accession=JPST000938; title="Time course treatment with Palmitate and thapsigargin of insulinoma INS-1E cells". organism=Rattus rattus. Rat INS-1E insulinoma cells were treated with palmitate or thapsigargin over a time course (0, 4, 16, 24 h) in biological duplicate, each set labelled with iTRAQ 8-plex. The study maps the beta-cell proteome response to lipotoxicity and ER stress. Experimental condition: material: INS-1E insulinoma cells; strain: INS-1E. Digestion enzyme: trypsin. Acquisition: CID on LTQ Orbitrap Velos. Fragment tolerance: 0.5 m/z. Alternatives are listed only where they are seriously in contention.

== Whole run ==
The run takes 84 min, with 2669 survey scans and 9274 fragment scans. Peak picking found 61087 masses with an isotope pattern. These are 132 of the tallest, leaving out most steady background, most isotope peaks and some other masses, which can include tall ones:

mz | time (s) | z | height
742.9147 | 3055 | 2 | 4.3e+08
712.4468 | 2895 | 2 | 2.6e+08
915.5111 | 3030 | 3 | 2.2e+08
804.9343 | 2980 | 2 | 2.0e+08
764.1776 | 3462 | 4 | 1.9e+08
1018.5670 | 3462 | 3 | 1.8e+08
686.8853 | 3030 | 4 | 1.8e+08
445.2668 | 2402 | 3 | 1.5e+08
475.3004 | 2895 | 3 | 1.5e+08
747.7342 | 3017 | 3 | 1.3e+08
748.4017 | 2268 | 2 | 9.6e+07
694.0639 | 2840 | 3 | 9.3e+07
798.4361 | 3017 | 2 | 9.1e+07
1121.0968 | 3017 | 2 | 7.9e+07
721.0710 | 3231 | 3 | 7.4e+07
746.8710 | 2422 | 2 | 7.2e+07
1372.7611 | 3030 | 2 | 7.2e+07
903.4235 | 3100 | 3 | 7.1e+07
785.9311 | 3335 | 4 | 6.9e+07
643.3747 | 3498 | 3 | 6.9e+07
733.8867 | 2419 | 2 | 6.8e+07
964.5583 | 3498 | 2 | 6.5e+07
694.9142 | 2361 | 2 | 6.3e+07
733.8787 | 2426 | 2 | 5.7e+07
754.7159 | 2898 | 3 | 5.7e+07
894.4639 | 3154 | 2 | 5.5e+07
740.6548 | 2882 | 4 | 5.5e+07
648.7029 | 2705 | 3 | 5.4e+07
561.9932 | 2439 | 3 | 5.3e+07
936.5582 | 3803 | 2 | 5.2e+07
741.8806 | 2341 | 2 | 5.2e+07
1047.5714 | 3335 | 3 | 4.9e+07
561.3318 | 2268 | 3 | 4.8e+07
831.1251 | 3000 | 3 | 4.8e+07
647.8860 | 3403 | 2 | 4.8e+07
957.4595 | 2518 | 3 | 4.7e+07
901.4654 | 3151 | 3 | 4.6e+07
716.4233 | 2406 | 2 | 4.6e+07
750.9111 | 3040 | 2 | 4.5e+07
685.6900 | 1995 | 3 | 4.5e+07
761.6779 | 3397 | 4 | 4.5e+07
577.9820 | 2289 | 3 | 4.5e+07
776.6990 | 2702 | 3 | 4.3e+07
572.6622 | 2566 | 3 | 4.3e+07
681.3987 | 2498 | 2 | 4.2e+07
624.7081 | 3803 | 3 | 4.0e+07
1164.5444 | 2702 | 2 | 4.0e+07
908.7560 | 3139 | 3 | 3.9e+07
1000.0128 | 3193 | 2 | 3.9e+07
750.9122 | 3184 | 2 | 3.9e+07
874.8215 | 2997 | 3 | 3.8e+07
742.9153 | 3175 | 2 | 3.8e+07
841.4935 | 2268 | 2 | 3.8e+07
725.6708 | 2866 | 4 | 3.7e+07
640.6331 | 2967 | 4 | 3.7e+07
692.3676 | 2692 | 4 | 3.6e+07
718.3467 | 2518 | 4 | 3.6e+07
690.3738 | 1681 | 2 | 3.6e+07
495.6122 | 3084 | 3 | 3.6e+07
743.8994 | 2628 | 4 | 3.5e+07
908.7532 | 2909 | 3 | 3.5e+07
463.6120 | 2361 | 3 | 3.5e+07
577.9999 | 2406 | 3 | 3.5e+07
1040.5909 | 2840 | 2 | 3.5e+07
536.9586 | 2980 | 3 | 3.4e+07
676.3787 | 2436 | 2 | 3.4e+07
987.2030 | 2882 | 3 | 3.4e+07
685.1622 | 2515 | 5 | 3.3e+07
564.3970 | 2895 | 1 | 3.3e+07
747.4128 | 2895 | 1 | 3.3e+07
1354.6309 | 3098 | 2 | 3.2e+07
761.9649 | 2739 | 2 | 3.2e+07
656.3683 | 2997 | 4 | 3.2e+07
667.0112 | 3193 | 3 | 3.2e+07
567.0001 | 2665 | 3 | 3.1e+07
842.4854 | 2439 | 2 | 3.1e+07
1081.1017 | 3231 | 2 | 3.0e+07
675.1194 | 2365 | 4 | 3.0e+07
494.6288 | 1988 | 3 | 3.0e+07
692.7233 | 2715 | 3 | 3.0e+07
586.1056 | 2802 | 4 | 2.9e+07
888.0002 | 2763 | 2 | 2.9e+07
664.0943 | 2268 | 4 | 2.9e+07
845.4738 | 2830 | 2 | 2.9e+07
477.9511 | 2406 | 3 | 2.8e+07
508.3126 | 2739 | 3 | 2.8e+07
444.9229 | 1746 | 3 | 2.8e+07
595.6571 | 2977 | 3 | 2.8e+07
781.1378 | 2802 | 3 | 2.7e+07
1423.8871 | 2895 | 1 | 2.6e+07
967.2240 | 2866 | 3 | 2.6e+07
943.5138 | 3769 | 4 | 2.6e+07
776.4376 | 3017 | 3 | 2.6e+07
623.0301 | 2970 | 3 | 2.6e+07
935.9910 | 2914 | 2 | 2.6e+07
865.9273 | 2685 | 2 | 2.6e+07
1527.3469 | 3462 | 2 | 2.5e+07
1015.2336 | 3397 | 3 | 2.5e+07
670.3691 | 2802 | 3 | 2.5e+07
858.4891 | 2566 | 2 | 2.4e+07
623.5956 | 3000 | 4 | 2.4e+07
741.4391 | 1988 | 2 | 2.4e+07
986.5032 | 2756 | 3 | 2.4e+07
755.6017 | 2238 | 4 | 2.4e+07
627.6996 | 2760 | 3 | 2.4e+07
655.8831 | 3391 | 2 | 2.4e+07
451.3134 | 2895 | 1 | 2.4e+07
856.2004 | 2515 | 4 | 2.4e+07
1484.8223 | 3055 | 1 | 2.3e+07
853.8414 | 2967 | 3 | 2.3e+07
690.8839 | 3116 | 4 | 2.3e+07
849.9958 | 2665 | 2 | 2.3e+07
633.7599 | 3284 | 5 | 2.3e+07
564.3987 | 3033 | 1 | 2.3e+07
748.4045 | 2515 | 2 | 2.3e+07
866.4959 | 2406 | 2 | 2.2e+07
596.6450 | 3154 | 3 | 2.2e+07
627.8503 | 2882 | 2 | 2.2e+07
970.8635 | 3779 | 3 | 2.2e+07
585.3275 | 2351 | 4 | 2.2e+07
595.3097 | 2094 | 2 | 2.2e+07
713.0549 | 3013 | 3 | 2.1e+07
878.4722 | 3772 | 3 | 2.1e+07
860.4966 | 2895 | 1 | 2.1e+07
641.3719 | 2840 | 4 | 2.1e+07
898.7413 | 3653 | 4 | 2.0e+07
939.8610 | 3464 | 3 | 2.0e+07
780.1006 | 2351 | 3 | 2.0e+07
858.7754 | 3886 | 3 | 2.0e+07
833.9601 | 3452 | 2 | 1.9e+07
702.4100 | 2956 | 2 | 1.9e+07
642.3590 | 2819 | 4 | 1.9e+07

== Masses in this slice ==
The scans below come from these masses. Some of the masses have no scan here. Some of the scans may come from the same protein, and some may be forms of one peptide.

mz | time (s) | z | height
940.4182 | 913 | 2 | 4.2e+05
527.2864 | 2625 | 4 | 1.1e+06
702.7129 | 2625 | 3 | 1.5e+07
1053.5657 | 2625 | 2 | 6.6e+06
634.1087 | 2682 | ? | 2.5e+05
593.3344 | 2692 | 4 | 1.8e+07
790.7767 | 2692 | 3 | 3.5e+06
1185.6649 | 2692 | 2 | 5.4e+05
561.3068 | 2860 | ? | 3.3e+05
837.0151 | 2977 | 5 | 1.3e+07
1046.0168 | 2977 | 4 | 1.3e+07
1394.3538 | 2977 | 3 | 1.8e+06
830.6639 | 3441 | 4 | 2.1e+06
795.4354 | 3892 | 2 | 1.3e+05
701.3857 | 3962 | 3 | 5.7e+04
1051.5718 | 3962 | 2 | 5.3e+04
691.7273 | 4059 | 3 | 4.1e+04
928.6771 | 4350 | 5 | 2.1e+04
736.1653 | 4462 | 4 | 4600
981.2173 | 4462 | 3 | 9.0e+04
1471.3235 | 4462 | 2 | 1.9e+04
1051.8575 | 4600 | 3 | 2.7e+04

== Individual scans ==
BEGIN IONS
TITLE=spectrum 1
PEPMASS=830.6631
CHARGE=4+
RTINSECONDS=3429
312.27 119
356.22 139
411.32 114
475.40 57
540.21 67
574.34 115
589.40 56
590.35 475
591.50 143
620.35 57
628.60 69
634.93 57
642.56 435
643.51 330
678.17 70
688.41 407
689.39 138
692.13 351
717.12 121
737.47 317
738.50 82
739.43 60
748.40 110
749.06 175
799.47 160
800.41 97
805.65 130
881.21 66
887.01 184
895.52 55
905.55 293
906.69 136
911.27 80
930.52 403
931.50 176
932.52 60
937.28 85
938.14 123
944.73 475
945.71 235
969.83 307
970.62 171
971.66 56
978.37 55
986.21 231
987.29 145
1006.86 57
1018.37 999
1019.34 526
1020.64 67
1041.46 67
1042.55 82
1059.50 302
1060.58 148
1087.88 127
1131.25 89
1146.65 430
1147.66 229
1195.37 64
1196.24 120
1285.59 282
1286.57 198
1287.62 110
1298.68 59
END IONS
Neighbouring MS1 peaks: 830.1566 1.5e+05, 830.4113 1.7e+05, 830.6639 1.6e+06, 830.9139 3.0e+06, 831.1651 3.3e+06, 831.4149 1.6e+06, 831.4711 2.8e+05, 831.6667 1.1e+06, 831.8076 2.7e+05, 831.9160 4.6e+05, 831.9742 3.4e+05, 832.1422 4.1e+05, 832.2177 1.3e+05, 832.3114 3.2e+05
ID: (+304.21)-GLDFPAIQHVINYDM(+15.99)PEEIENYVHR
Confidence: 0.99
Source protein: Probable ATP-dependent RNA helicase DDX41 (Ddx41, A6KAR2, Rattus norvegicus)
Fragment ions:
m/z 312.27: y_2
m/z 411.32: y_3
m/z 574.34: y_4
m/z 688.41: y_5
m/z 930.52: y_7
m/z 1059.50: y_8
m/z 1285.59: y_10
m/z 717.12: y_11^2
m/z 969.83: y_15^2
m/z 1087.88: y_17^2
m/z 475.40: b_2
m/z 590.35: b_3
m/z 737.47: b_4
m/z 905.55: b_6
m/z 1146.65: b_8
m/z 642.56: b_9^2
m/z 692.13: b_10^2
m/z 748.40: b_11^2
m/z 805.65: b_12^2
m/z 887.01: b_13^2
m/z 944.73: b_14^2
m/z 1018.37: b_15^2
m/z 1131.25: b_17^2
m/z 799.47: y_6-H2O
m/z 1041.46: y_8-H2O
m/z 1042.55: y_8-NH3
m/z 591.50: b_3 iso1
m/z 689.39: y_5 iso1
m/z 738.50: b_4 iso1
m/z 906.69: b_6 iso1
m/z 931.50: y_7 iso1
m/z 1060.58: y_8 iso1
m/z 1147.66: b_8 iso1
m/z 1286.57: y_10 iso1

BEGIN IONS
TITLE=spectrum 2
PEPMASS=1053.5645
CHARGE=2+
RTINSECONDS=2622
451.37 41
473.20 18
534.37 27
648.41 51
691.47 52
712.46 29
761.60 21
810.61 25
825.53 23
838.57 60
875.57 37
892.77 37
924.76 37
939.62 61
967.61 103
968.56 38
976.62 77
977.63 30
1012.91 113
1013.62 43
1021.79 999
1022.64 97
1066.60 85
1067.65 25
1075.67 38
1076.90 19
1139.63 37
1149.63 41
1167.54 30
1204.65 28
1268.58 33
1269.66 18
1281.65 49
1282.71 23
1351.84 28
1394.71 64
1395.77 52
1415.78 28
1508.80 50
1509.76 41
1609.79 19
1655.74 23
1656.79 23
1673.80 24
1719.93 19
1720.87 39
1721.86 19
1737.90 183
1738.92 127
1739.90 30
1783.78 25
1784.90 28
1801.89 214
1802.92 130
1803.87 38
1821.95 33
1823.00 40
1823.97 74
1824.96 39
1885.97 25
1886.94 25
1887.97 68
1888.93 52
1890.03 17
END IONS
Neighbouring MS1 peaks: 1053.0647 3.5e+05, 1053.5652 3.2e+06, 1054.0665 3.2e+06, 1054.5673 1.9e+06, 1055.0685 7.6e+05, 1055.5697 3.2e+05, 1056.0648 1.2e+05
ID: (+42.01)-SEK(+304.21)FEVTNLNM(+15.99)K(+304.21)
Confidence: 0.99
Source protein: Galectin-2 (Lgals2, Q9Z144, Rattus norvegicus)
Fragment ions:
m/z 451.37: y_1
m/z 712.46: y_3
m/z 825.53: y_4
m/z 1268.58: y_8
m/z 1415.78: y_9
m/z 924.76: y_10^2
m/z 691.47: b_3
m/z 838.57: b_4
m/z 967.61: b_5
m/z 1066.60: b_6
m/z 1167.54: b_7
m/z 1281.65: b_8
m/z 1394.71: b_9
m/z 1508.80: b_10
m/z 1655.74: b_11
m/z 1149.63: b_7-H2O
m/z 810.61: a_4
m/z 968.56: b_5 iso1
m/z 1067.65: b_6 iso1
m/z 1269.66: y_8 iso1
m/z 1282.71: b_8 iso1
m/z 1395.77: b_9 iso1
m/z 1509.76: b_10 iso1
m/z 1656.79: b_11 iso1

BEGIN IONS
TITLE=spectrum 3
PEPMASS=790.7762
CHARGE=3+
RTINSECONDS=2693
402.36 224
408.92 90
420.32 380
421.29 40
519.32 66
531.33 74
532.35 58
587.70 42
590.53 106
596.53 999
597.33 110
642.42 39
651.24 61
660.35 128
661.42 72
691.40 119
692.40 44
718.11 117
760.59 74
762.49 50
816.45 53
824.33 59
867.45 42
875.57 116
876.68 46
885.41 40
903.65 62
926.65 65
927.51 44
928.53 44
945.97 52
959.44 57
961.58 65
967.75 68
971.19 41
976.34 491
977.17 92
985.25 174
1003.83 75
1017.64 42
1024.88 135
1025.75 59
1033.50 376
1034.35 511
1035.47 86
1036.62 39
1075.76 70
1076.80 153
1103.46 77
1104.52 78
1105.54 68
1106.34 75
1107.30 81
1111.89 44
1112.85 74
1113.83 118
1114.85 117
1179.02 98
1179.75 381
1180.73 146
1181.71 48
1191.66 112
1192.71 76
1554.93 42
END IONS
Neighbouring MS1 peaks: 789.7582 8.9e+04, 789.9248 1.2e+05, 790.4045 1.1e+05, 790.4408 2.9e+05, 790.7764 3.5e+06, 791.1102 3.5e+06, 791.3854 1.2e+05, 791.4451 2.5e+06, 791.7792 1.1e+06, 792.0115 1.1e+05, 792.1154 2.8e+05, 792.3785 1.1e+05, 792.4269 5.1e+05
ID: (+304.21)-DVK(+304.21)IDVFEREEIGGR
Confidence: 0.99
Source protein: Prenylcysteine oxidase 1 (Pcyox1, Q99ML5, Rattus norvegicus)
Fragment ions:
m/z 402.36: y_4
m/z 531.33: y_5
m/z 660.35: y_6
m/z 816.45: y_7
m/z 408.92: y_7^2
m/z 1191.66: y_10
m/z 596.53: y_10^2
m/z 926.65: y_13^2
m/z 976.34: y_14^2
m/z 420.32: b_1
m/z 519.32: b_2
m/z 1179.75: b_5
m/z 590.53: b_5^2
m/z 1554.93: b_8
m/z 985.25: b_11^2
m/z 642.42: y_6-H2O
m/z 421.29: b_1 iso1
m/z 661.42: y_6 iso1
m/z 1180.73: b_5 iso1
m/z 1192.71: y_10 iso1

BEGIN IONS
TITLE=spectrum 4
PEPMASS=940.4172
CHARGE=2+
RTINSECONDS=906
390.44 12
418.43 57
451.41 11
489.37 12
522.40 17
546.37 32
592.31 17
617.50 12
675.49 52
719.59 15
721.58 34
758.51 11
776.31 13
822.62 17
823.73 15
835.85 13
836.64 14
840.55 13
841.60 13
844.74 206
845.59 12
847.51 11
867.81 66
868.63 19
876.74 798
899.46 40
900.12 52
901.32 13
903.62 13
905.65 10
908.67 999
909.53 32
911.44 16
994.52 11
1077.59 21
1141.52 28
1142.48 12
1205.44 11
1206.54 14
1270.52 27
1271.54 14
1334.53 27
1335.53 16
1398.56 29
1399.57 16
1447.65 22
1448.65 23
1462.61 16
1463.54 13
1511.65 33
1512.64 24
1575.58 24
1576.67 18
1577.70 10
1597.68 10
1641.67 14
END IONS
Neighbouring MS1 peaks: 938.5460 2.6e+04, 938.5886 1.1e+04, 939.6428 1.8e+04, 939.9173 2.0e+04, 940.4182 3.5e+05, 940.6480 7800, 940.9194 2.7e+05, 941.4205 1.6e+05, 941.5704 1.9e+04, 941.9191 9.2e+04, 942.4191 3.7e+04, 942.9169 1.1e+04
ID: (+304.21)-LQEMM(+31.99)ATM(+15.99)C(+57.02)QER
Confidence: 0.20
Other contenders: (+304.21)-LQEM(+31.99)MATM(+15.99)C(+57.02)QER 0.15
Source protein: tRNA N6-adenosine threonylcarbamoyltransferase (Osgep, Q9WVS2, Rattus norvegicus), if the peptide is right
Fragment ions under the best match:
m/z 592.31: y_4
m/z 1334.53: y_10
m/z 418.43: b_1
m/z 546.37: b_2
m/z 675.49: b_3
m/z 1141.52: b_7
m/z 1448.65: b_9
m/z 1270.52: b_8-H2O
m/z 1142.48: b_7 iso1
m/z 1335.53: y_10 iso1

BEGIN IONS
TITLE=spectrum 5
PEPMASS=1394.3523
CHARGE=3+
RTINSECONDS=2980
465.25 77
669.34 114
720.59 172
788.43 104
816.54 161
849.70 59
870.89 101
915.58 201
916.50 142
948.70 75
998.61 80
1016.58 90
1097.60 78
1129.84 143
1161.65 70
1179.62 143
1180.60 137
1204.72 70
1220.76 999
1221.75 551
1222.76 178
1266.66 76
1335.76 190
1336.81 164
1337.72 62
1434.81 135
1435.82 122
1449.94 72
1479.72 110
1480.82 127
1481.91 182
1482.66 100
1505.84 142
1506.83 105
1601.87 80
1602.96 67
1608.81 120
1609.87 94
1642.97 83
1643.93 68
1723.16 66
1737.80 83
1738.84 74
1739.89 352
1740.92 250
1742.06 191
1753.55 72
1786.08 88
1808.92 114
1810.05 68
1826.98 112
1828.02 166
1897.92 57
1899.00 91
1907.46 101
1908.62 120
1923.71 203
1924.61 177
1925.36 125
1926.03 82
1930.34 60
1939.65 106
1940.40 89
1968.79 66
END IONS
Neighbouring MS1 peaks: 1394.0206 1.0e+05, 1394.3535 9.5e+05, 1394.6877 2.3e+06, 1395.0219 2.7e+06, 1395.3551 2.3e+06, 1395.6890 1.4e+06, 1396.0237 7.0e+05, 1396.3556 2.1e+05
ID: (+304.21)-C(+57.02)FGFVTYSNVEEADAAM(+15.99)AASPHAVDGNTVELK(+304.21)R
Confidence: 0.99
Source protein: Heterogeneous nuclear ribonucleoprotein A0 (Hnrnpa0, A0ABK0LU98, Rattus norvegicus)
Fragment ions:
m/z 720.59: y_3
m/z 849.70: y_4
m/z 948.70: y_5
m/z 1220.76: y_8
m/z 1335.76: y_9
m/z 1434.81: y_10
m/z 1505.84: y_11
m/z 1642.97: y_12
m/z 1739.89: y_13
m/z 1826.98: y_14
m/z 1897.92: y_15
m/z 1129.84: y_19^2
m/z 465.25: b_1
m/z 669.34: b_3
m/z 816.54: b_4
m/z 915.58: b_5
m/z 1016.58: b_6
m/z 1179.62: b_7
m/z 1266.66: b_8
m/z 1479.72: b_10
m/z 1608.81: b_11
m/z 1737.80: b_12
m/z 1808.92: b_13
m/z 1923.71: b_14
m/z 998.61: b_6-H2O
m/z 1161.65: b_7-H2O
m/z 788.43: a_4
m/z 916.50: b_5 iso1
m/z 1336.81: y_9 iso1
m/z 1435.82: y_10 iso1
m/z 1506.83: y_11 iso1
m/z 1609.87: b_11 iso1
m/z 1643.93: y_12 iso1
m/z 1738.84: b_12 iso1
m/z 1740.92: y_13 iso1
m/z 1924.61: b_14 iso1

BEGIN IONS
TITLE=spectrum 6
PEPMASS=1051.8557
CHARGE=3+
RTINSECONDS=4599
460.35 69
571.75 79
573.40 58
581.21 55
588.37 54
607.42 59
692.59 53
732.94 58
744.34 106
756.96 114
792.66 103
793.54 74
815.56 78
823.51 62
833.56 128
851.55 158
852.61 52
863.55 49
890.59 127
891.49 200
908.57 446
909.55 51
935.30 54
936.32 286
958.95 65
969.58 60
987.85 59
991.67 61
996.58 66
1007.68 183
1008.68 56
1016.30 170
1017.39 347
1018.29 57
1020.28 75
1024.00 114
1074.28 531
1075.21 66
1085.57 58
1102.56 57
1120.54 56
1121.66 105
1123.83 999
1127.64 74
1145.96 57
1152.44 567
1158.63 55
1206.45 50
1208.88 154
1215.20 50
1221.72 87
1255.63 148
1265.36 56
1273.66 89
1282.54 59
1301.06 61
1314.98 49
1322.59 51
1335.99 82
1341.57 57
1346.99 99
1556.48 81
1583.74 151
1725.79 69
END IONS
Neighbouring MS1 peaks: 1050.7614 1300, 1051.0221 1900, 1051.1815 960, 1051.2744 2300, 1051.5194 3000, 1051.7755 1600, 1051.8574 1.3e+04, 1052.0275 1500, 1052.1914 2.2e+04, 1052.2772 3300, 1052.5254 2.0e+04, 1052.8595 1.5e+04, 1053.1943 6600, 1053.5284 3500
ID: (+304.21)-FQSSAVM(+15.99)ALQEASEAYLVGLFEDTNL
Confidence: 0.60
Source protein: Histone H3 (H3c13, A6KLN8, Rattus norvegicus), if the peptide is right
Fragment ions:
m/z 851.55: y_7
m/z 908.57: y_8
m/z 1007.68: y_9
m/z 1120.54: y_10
m/z 1255.63: b_9
m/z 756.96: b_11^2
m/z 1583.74: b_12
m/z 792.66: b_12^2
m/z 936.32: b_15^2
m/z 1017.39: b_16^2
m/z 1074.28: b_17^2
m/z 1123.83: b_18^2
m/z 1152.44: b_19^2
m/z 1208.88: b_20^2
m/z 1282.54: b_21^2
m/z 1346.99: b_22^2
m/z 573.40: y_5-H2O
m/z 833.56: y_7-H2O
m/z 890.59: y_8-H2O
m/z 891.49: y_8-NH3 or b_14-H2O^2
m/z 852.61: y_7 iso1
m/z 909.55: y_8 iso1

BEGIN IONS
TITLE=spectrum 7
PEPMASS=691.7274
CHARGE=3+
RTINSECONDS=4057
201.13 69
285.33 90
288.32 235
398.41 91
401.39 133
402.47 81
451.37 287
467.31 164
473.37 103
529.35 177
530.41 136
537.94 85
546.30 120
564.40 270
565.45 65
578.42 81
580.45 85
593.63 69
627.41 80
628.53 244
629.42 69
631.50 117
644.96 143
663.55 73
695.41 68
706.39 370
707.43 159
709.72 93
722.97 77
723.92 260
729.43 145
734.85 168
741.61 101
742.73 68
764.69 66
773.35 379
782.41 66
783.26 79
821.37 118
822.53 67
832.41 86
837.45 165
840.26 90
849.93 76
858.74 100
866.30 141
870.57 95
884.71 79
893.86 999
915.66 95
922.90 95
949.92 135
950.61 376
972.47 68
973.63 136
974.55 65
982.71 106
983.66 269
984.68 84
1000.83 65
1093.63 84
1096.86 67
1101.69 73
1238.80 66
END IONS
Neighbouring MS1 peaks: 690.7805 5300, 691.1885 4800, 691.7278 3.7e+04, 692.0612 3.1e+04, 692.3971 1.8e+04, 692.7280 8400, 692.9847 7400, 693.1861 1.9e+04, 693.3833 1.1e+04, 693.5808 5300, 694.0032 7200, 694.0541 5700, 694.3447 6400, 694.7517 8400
ID: (+304.21)-AGLC(+57.02)PGLTEEIVQLLR
Confidence: 0.99
Source protein: Ring finger and FYVE-like domain containing E3 ubiquitin protein ligase (Rad51d, A0A8L2Q4J8, Rattus norvegicus)
Fragment ions:
m/z 288.32: y_2
m/z 401.39: y_3
m/z 201.13: y_3^2
m/z 529.35: y_4
m/z 628.53: y_5
m/z 741.61: y_6
m/z 870.57: y_7
m/z 821.37: y_14^2
m/z 546.30: b_3
m/z 706.39: b_4
m/z 973.63: b_7
m/z 537.94: b_8^2
m/z 773.35: b_12^2
m/z 893.86: b_14^2
m/z 593.63: b_9-H2O^2
m/z 884.71: b_14-H2O^2
m/z 629.42: y_5 iso1
m/z 707.43: b_4 iso1
m/z 974.55: b_7 iso1

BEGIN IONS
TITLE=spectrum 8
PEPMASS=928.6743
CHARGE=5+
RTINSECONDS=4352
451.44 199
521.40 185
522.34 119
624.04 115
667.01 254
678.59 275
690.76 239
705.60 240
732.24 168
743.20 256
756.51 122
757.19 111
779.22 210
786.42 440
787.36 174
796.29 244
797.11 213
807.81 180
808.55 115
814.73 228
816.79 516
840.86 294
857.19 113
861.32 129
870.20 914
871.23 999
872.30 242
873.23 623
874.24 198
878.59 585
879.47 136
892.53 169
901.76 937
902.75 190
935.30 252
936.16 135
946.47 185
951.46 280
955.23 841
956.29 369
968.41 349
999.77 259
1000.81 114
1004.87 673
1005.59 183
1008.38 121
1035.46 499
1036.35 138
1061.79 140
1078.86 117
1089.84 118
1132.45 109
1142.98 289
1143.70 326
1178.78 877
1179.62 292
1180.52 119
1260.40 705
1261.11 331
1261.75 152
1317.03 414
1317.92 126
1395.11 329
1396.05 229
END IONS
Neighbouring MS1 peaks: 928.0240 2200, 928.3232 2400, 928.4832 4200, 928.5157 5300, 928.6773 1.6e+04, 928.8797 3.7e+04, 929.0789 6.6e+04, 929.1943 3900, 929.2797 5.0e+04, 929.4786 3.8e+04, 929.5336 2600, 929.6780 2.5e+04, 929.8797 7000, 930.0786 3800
ID: (+304.21)-TDLRFQSSAVM(+15.99)ALQEASEAYLVGLFEDTNLC(+57.02)AIH(+15.99)AK(+304.21)
Confidence: 0.70
Source protein: Histone H3 (H3c13, A6KLN8, Rattus norvegicus), if the peptide is right
Fragment ions:
m/z 451.44: y_1
m/z 1132.45: y_7
m/z 624.04: y_8^2
m/z 870.20: y_12^2
m/z 955.23: y_14^2
m/z 521.40: b_2
m/z 705.60: b_10^2
m/z 779.22: b_11^2
m/z 814.73: b_12^2
m/z 871.23: b_13^2
m/z 935.30: b_14^2
m/z 999.77: b_15^2
m/z 1035.46: b_16^2
m/z 1078.86: b_17^2
m/z 1178.78: b_19^2
m/z 1260.40: b_20^2
m/z 1317.03: b_21^2
m/z 1395.11: b_23^2
m/z 1004.87: y_24^3 or y_15^2
m/z 1142.98: b_18^2 or y_17^2

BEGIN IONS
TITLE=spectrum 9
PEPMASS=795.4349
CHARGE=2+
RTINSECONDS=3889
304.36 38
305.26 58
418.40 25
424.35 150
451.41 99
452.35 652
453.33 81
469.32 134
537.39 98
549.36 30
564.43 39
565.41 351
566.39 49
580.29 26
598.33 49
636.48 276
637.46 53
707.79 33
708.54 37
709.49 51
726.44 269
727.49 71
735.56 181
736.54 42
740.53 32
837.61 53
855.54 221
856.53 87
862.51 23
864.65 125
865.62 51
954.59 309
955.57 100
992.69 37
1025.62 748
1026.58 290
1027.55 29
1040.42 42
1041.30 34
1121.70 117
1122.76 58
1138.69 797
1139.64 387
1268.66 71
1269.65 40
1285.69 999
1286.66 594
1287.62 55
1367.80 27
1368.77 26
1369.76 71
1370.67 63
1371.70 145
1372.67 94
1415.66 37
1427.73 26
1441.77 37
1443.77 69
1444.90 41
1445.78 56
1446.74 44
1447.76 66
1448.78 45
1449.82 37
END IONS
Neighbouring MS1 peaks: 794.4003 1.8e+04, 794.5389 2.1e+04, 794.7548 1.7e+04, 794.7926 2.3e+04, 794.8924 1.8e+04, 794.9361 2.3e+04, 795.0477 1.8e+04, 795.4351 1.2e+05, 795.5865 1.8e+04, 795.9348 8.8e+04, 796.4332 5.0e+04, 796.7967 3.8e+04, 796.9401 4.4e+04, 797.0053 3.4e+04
ID: (+304.21)-FIAVEQEFFR
Confidence: 0.99
Source protein: Ab2-450 (Man2b2, Q7TP34, Rattus norvegicus)
Fragment ions:
m/z 469.32: y_3
m/z 598.33: y_4
m/z 726.44: y_5
m/z 855.54: y_6
m/z 954.59: y_7
m/z 1025.62: y_8
m/z 1138.69: y_9
m/z 452.35: b_1
m/z 565.41: b_2
m/z 636.48: b_3
m/z 735.56: b_4
m/z 864.65: b_5
m/z 992.69: b_6
m/z 1121.70: b_7
m/z 1268.66: b_8
m/z 305.26: y_2-NH3
m/z 451.41: y_3-H2O
m/z 580.29: y_4-H2O
m/z 709.49: y_5-NH3
m/z 837.61: y_6-H2O
m/z 424.35: a_1
m/z 537.39: a_2
m/z 453.33: b_1 iso1
m/z 566.39: b_2 iso1
m/z 637.46: b_3 iso1
m/z 727.49: y_5 iso1
m/z 736.54: b_4 iso1
m/z 856.53: y_6 iso1
m/z 865.62: b_5 iso1
m/z 955.57: y_7 iso1
m/z 1026.58: y_8 iso1
m/z 1122.76: b_7 iso1
m/z 1139.64: y_9 iso1
m/z 1269.65: b_8 iso1

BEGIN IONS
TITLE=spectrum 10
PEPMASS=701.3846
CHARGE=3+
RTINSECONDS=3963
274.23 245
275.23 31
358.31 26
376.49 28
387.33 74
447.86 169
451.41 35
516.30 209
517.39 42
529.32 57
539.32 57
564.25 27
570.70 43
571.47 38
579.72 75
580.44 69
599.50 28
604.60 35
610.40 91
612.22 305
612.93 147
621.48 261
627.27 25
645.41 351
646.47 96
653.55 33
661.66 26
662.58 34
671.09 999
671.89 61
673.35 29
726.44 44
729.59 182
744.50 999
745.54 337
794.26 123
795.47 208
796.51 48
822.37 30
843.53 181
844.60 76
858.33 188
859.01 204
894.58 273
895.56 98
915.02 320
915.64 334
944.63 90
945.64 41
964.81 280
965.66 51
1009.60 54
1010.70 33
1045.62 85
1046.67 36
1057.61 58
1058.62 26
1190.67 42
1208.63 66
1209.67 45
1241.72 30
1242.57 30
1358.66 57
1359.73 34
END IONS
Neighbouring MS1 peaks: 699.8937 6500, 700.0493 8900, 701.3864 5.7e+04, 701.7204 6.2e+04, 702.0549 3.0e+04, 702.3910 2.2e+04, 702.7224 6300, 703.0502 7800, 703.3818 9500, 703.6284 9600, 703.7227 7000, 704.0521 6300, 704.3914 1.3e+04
ID: (+304.21)-AYAANVYTTVVEELVR
Confidence: 0.99
Source protein: Ab2-450 (Man2b2, Q7TP34, Rattus norvegicus)
Fragment ions:
m/z 274.23: y_2
m/z 387.33: y_3
m/z 516.30: y_4
m/z 645.41: y_5
m/z 744.50: y_6
m/z 843.53: y_7
m/z 944.63: y_8
m/z 1045.62: y_9
m/z 1208.63: y_10
m/z 539.32: b_2
m/z 610.40: b_3
m/z 795.47: b_5
m/z 894.58: b_6
m/z 447.86: b_6^2
m/z 1057.61: b_7
m/z 1358.66: b_10
m/z 729.59: b_11^2
m/z 794.26: b_12^2
m/z 858.33: b_13^2
m/z 915.02: b_14^2
m/z 964.81: b_15^2
m/z 726.44: y_6-H2O
m/z 1190.67: y_10-H2O
m/z 1241.72: b_9-H2O
m/z 621.48: b_9-H2O^2
m/z 671.09: b_10-H2O^2
m/z 517.39: y_4 iso1
m/z 646.47: y_5 iso1
m/z 745.54: y_6 iso1
m/z 796.51: b_5 iso1
m/z 844.60: y_7 iso1
m/z 895.56: b_6 iso1
m/z 945.64: y_8 iso1
m/z 1046.67: y_9 iso1
m/z 1058.62: b_7 iso1
m/z 1209.67: y_10 iso1
m/z 1359.73: b_10 iso1

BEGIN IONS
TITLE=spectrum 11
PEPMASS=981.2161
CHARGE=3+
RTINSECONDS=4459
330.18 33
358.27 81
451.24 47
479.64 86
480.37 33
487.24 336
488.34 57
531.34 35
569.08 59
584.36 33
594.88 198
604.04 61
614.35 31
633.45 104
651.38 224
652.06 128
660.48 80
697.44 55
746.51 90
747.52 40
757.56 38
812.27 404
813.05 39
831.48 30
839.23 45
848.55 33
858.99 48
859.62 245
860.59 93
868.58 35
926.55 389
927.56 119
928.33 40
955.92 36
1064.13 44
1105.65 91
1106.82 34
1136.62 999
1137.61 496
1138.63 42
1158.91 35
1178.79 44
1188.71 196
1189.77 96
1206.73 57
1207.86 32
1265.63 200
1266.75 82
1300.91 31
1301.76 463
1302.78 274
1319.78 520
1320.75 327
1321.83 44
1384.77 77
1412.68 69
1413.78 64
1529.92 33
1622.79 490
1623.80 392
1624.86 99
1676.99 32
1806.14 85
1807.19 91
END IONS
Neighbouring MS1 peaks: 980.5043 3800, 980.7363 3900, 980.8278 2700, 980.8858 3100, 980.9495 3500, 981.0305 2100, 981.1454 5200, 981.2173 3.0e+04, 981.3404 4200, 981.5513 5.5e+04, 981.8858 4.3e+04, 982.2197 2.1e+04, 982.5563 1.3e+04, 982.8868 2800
ID: (+304.21)-EAQLLVFTIPIFEPLPSQYYIR
Confidence: 0.99
Source protein: Activating signal cointegrator 1 complex subunit 3 (Ascc3, F1LPQ2, Rattus norvegicus)
Fragment ions:
m/z 451.24: y_3
m/z 614.35: y_4
m/z 926.55: y_7
m/z 1136.62: y_9
m/z 569.08: y_9^2
m/z 1265.63: y_10
m/z 1412.68: y_11
m/z 1622.79: y_13
m/z 812.27: y_13^2
m/z 868.58: y_14^2
m/z 633.45: b_3
m/z 746.51: b_4
m/z 859.62: b_5
m/z 1105.65: b_7
m/z 1206.73: b_8
m/z 1319.78: b_9
m/z 660.48: b_9^2
m/z 1529.92: b_11
m/z 1676.99: b_12
m/z 839.23: b_12^2
m/z 1806.14: b_13
m/z 487.24: b_2-H2O
m/z 1188.71: b_8-H2O
m/z 1301.76: b_9-H2O
m/z 831.48: a_5
m/z 1178.79: a_8
m/z 488.34: b_2-H2O iso1
m/z 747.52: b_4 iso1
m/z 860.59: b_5 iso1
m/z 927.56: y_7 iso1
m/z 1106.82: b_7 iso1
m/z 1137.61: y_9 iso1
m/z 1189.77: b_8-H2O iso1
m/z 1207.86: b_8 iso1
m/z 1266.75: y_10 iso1
m/z 1320.75: b_9 iso1
m/z 1413.78: y_11 iso1
m/z 1623.80: y_13 iso1
m/z 1807.19: b_13 iso1

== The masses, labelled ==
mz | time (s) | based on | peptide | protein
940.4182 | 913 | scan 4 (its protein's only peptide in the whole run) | (+304.21)-LQEMM(+31.99)ATM(+15.99)C(+57.02)QER (only a guess) | Osgep, if the peptide is right (rests on one peptide)
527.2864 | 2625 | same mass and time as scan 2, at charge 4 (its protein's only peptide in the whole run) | (+42.01)-SEK(+304.21)FEVTNLNM(+15.99)K(+304.21) | Lgals2 (rests on one peptide)
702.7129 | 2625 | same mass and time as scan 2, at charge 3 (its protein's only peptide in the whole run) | (+42.01)-SEK(+304.21)FEVTNLNM(+15.99)K(+304.21) | Lgals2 (rests on one peptide)
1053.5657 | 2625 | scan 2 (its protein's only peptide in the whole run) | (+42.01)-SEK(+304.21)FEVTNLNM(+15.99)K(+304.21) | Lgals2 (rests on one peptide)
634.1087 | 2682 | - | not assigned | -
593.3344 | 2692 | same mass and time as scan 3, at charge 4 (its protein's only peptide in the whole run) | (+304.21)-DVK(+304.21)IDVFEREEIGGR | Pcyox1 (rests on one peptide)
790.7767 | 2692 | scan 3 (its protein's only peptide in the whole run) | (+304.21)-DVK(+304.21)IDVFEREEIGGR | Pcyox1 (rests on one peptide)
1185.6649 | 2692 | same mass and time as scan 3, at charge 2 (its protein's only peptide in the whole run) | (+304.21)-DVK(+304.21)IDVFEREEIGGR | Pcyox1 (rests on one peptide)
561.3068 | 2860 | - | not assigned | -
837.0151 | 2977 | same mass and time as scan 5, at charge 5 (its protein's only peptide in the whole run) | (+304.21)-C(+57.02)FGFVTYSNVEEADAAM(+15.99)AASPHAVDGNTVELK(+304.21)R | Hnrnpa0 (rests on one peptide)
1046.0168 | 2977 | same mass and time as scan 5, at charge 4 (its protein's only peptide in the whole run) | (+304.21)-C(+57.02)FGFVTYSNVEEADAAM(+15.99)AASPHAVDGNTVELK(+304.21)R | Hnrnpa0 (rests on one peptide)
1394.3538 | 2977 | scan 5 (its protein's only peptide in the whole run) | (+304.21)-C(+57.02)FGFVTYSNVEEADAAM(+15.99)AASPHAVDGNTVELK(+304.21)R | Hnrnpa0 (rests on one peptide)
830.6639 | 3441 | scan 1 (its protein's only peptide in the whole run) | (+304.21)-GLDFPAIQHVINYDM(+15.99)PEEIENYVHR | Ddx41 (rests on one peptide)
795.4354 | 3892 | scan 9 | (+304.21)-FIAVEQEFFR | Man2b2
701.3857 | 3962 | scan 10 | (+304.21)-AYAANVYTTVVEELVR | Man2b2
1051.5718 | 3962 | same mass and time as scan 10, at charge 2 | (+304.21)-AYAANVYTTVVEELVR | Man2b2
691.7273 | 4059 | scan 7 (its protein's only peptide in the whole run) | (+304.21)-AGLC(+57.02)PGLTEEIVQLLR | Rad51d (rests on one peptide)
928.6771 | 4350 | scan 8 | (+304.21)-TDLRFQSSAVM(+15.99)ALQEASEAYLVGLFEDTNLC(+57.02)AIH(+15.99)AK(+304.21) (uncertain) | H3c13, if the peptide is right
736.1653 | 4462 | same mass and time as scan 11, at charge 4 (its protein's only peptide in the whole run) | (+304.21)-EAQLLVFTIPIFEPLPSQYYIR | Ascc3 (rests on one peptide)
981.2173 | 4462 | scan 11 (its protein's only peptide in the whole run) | (+304.21)-EAQLLVFTIPIFEPLPSQYYIR | Ascc3 (rests on one peptide)
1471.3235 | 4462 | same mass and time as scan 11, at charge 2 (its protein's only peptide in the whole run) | (+304.21)-EAQLLVFTIPIFEPLPSQYYIR | Ascc3 (rests on one peptide)
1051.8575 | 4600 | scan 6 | (+304.21)-FQSSAVM(+15.99)ALQEASEAYLVGLFEDTNL (uncertain) | H3c13, if the peptide is right

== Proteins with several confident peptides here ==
- Scans 9 and 10: 2 peptides of Ab2-450 (Man2b2, Q7TP34, Rattus norvegicus). These scans cover residues 51-66 and 72-81 of its 1449 residues.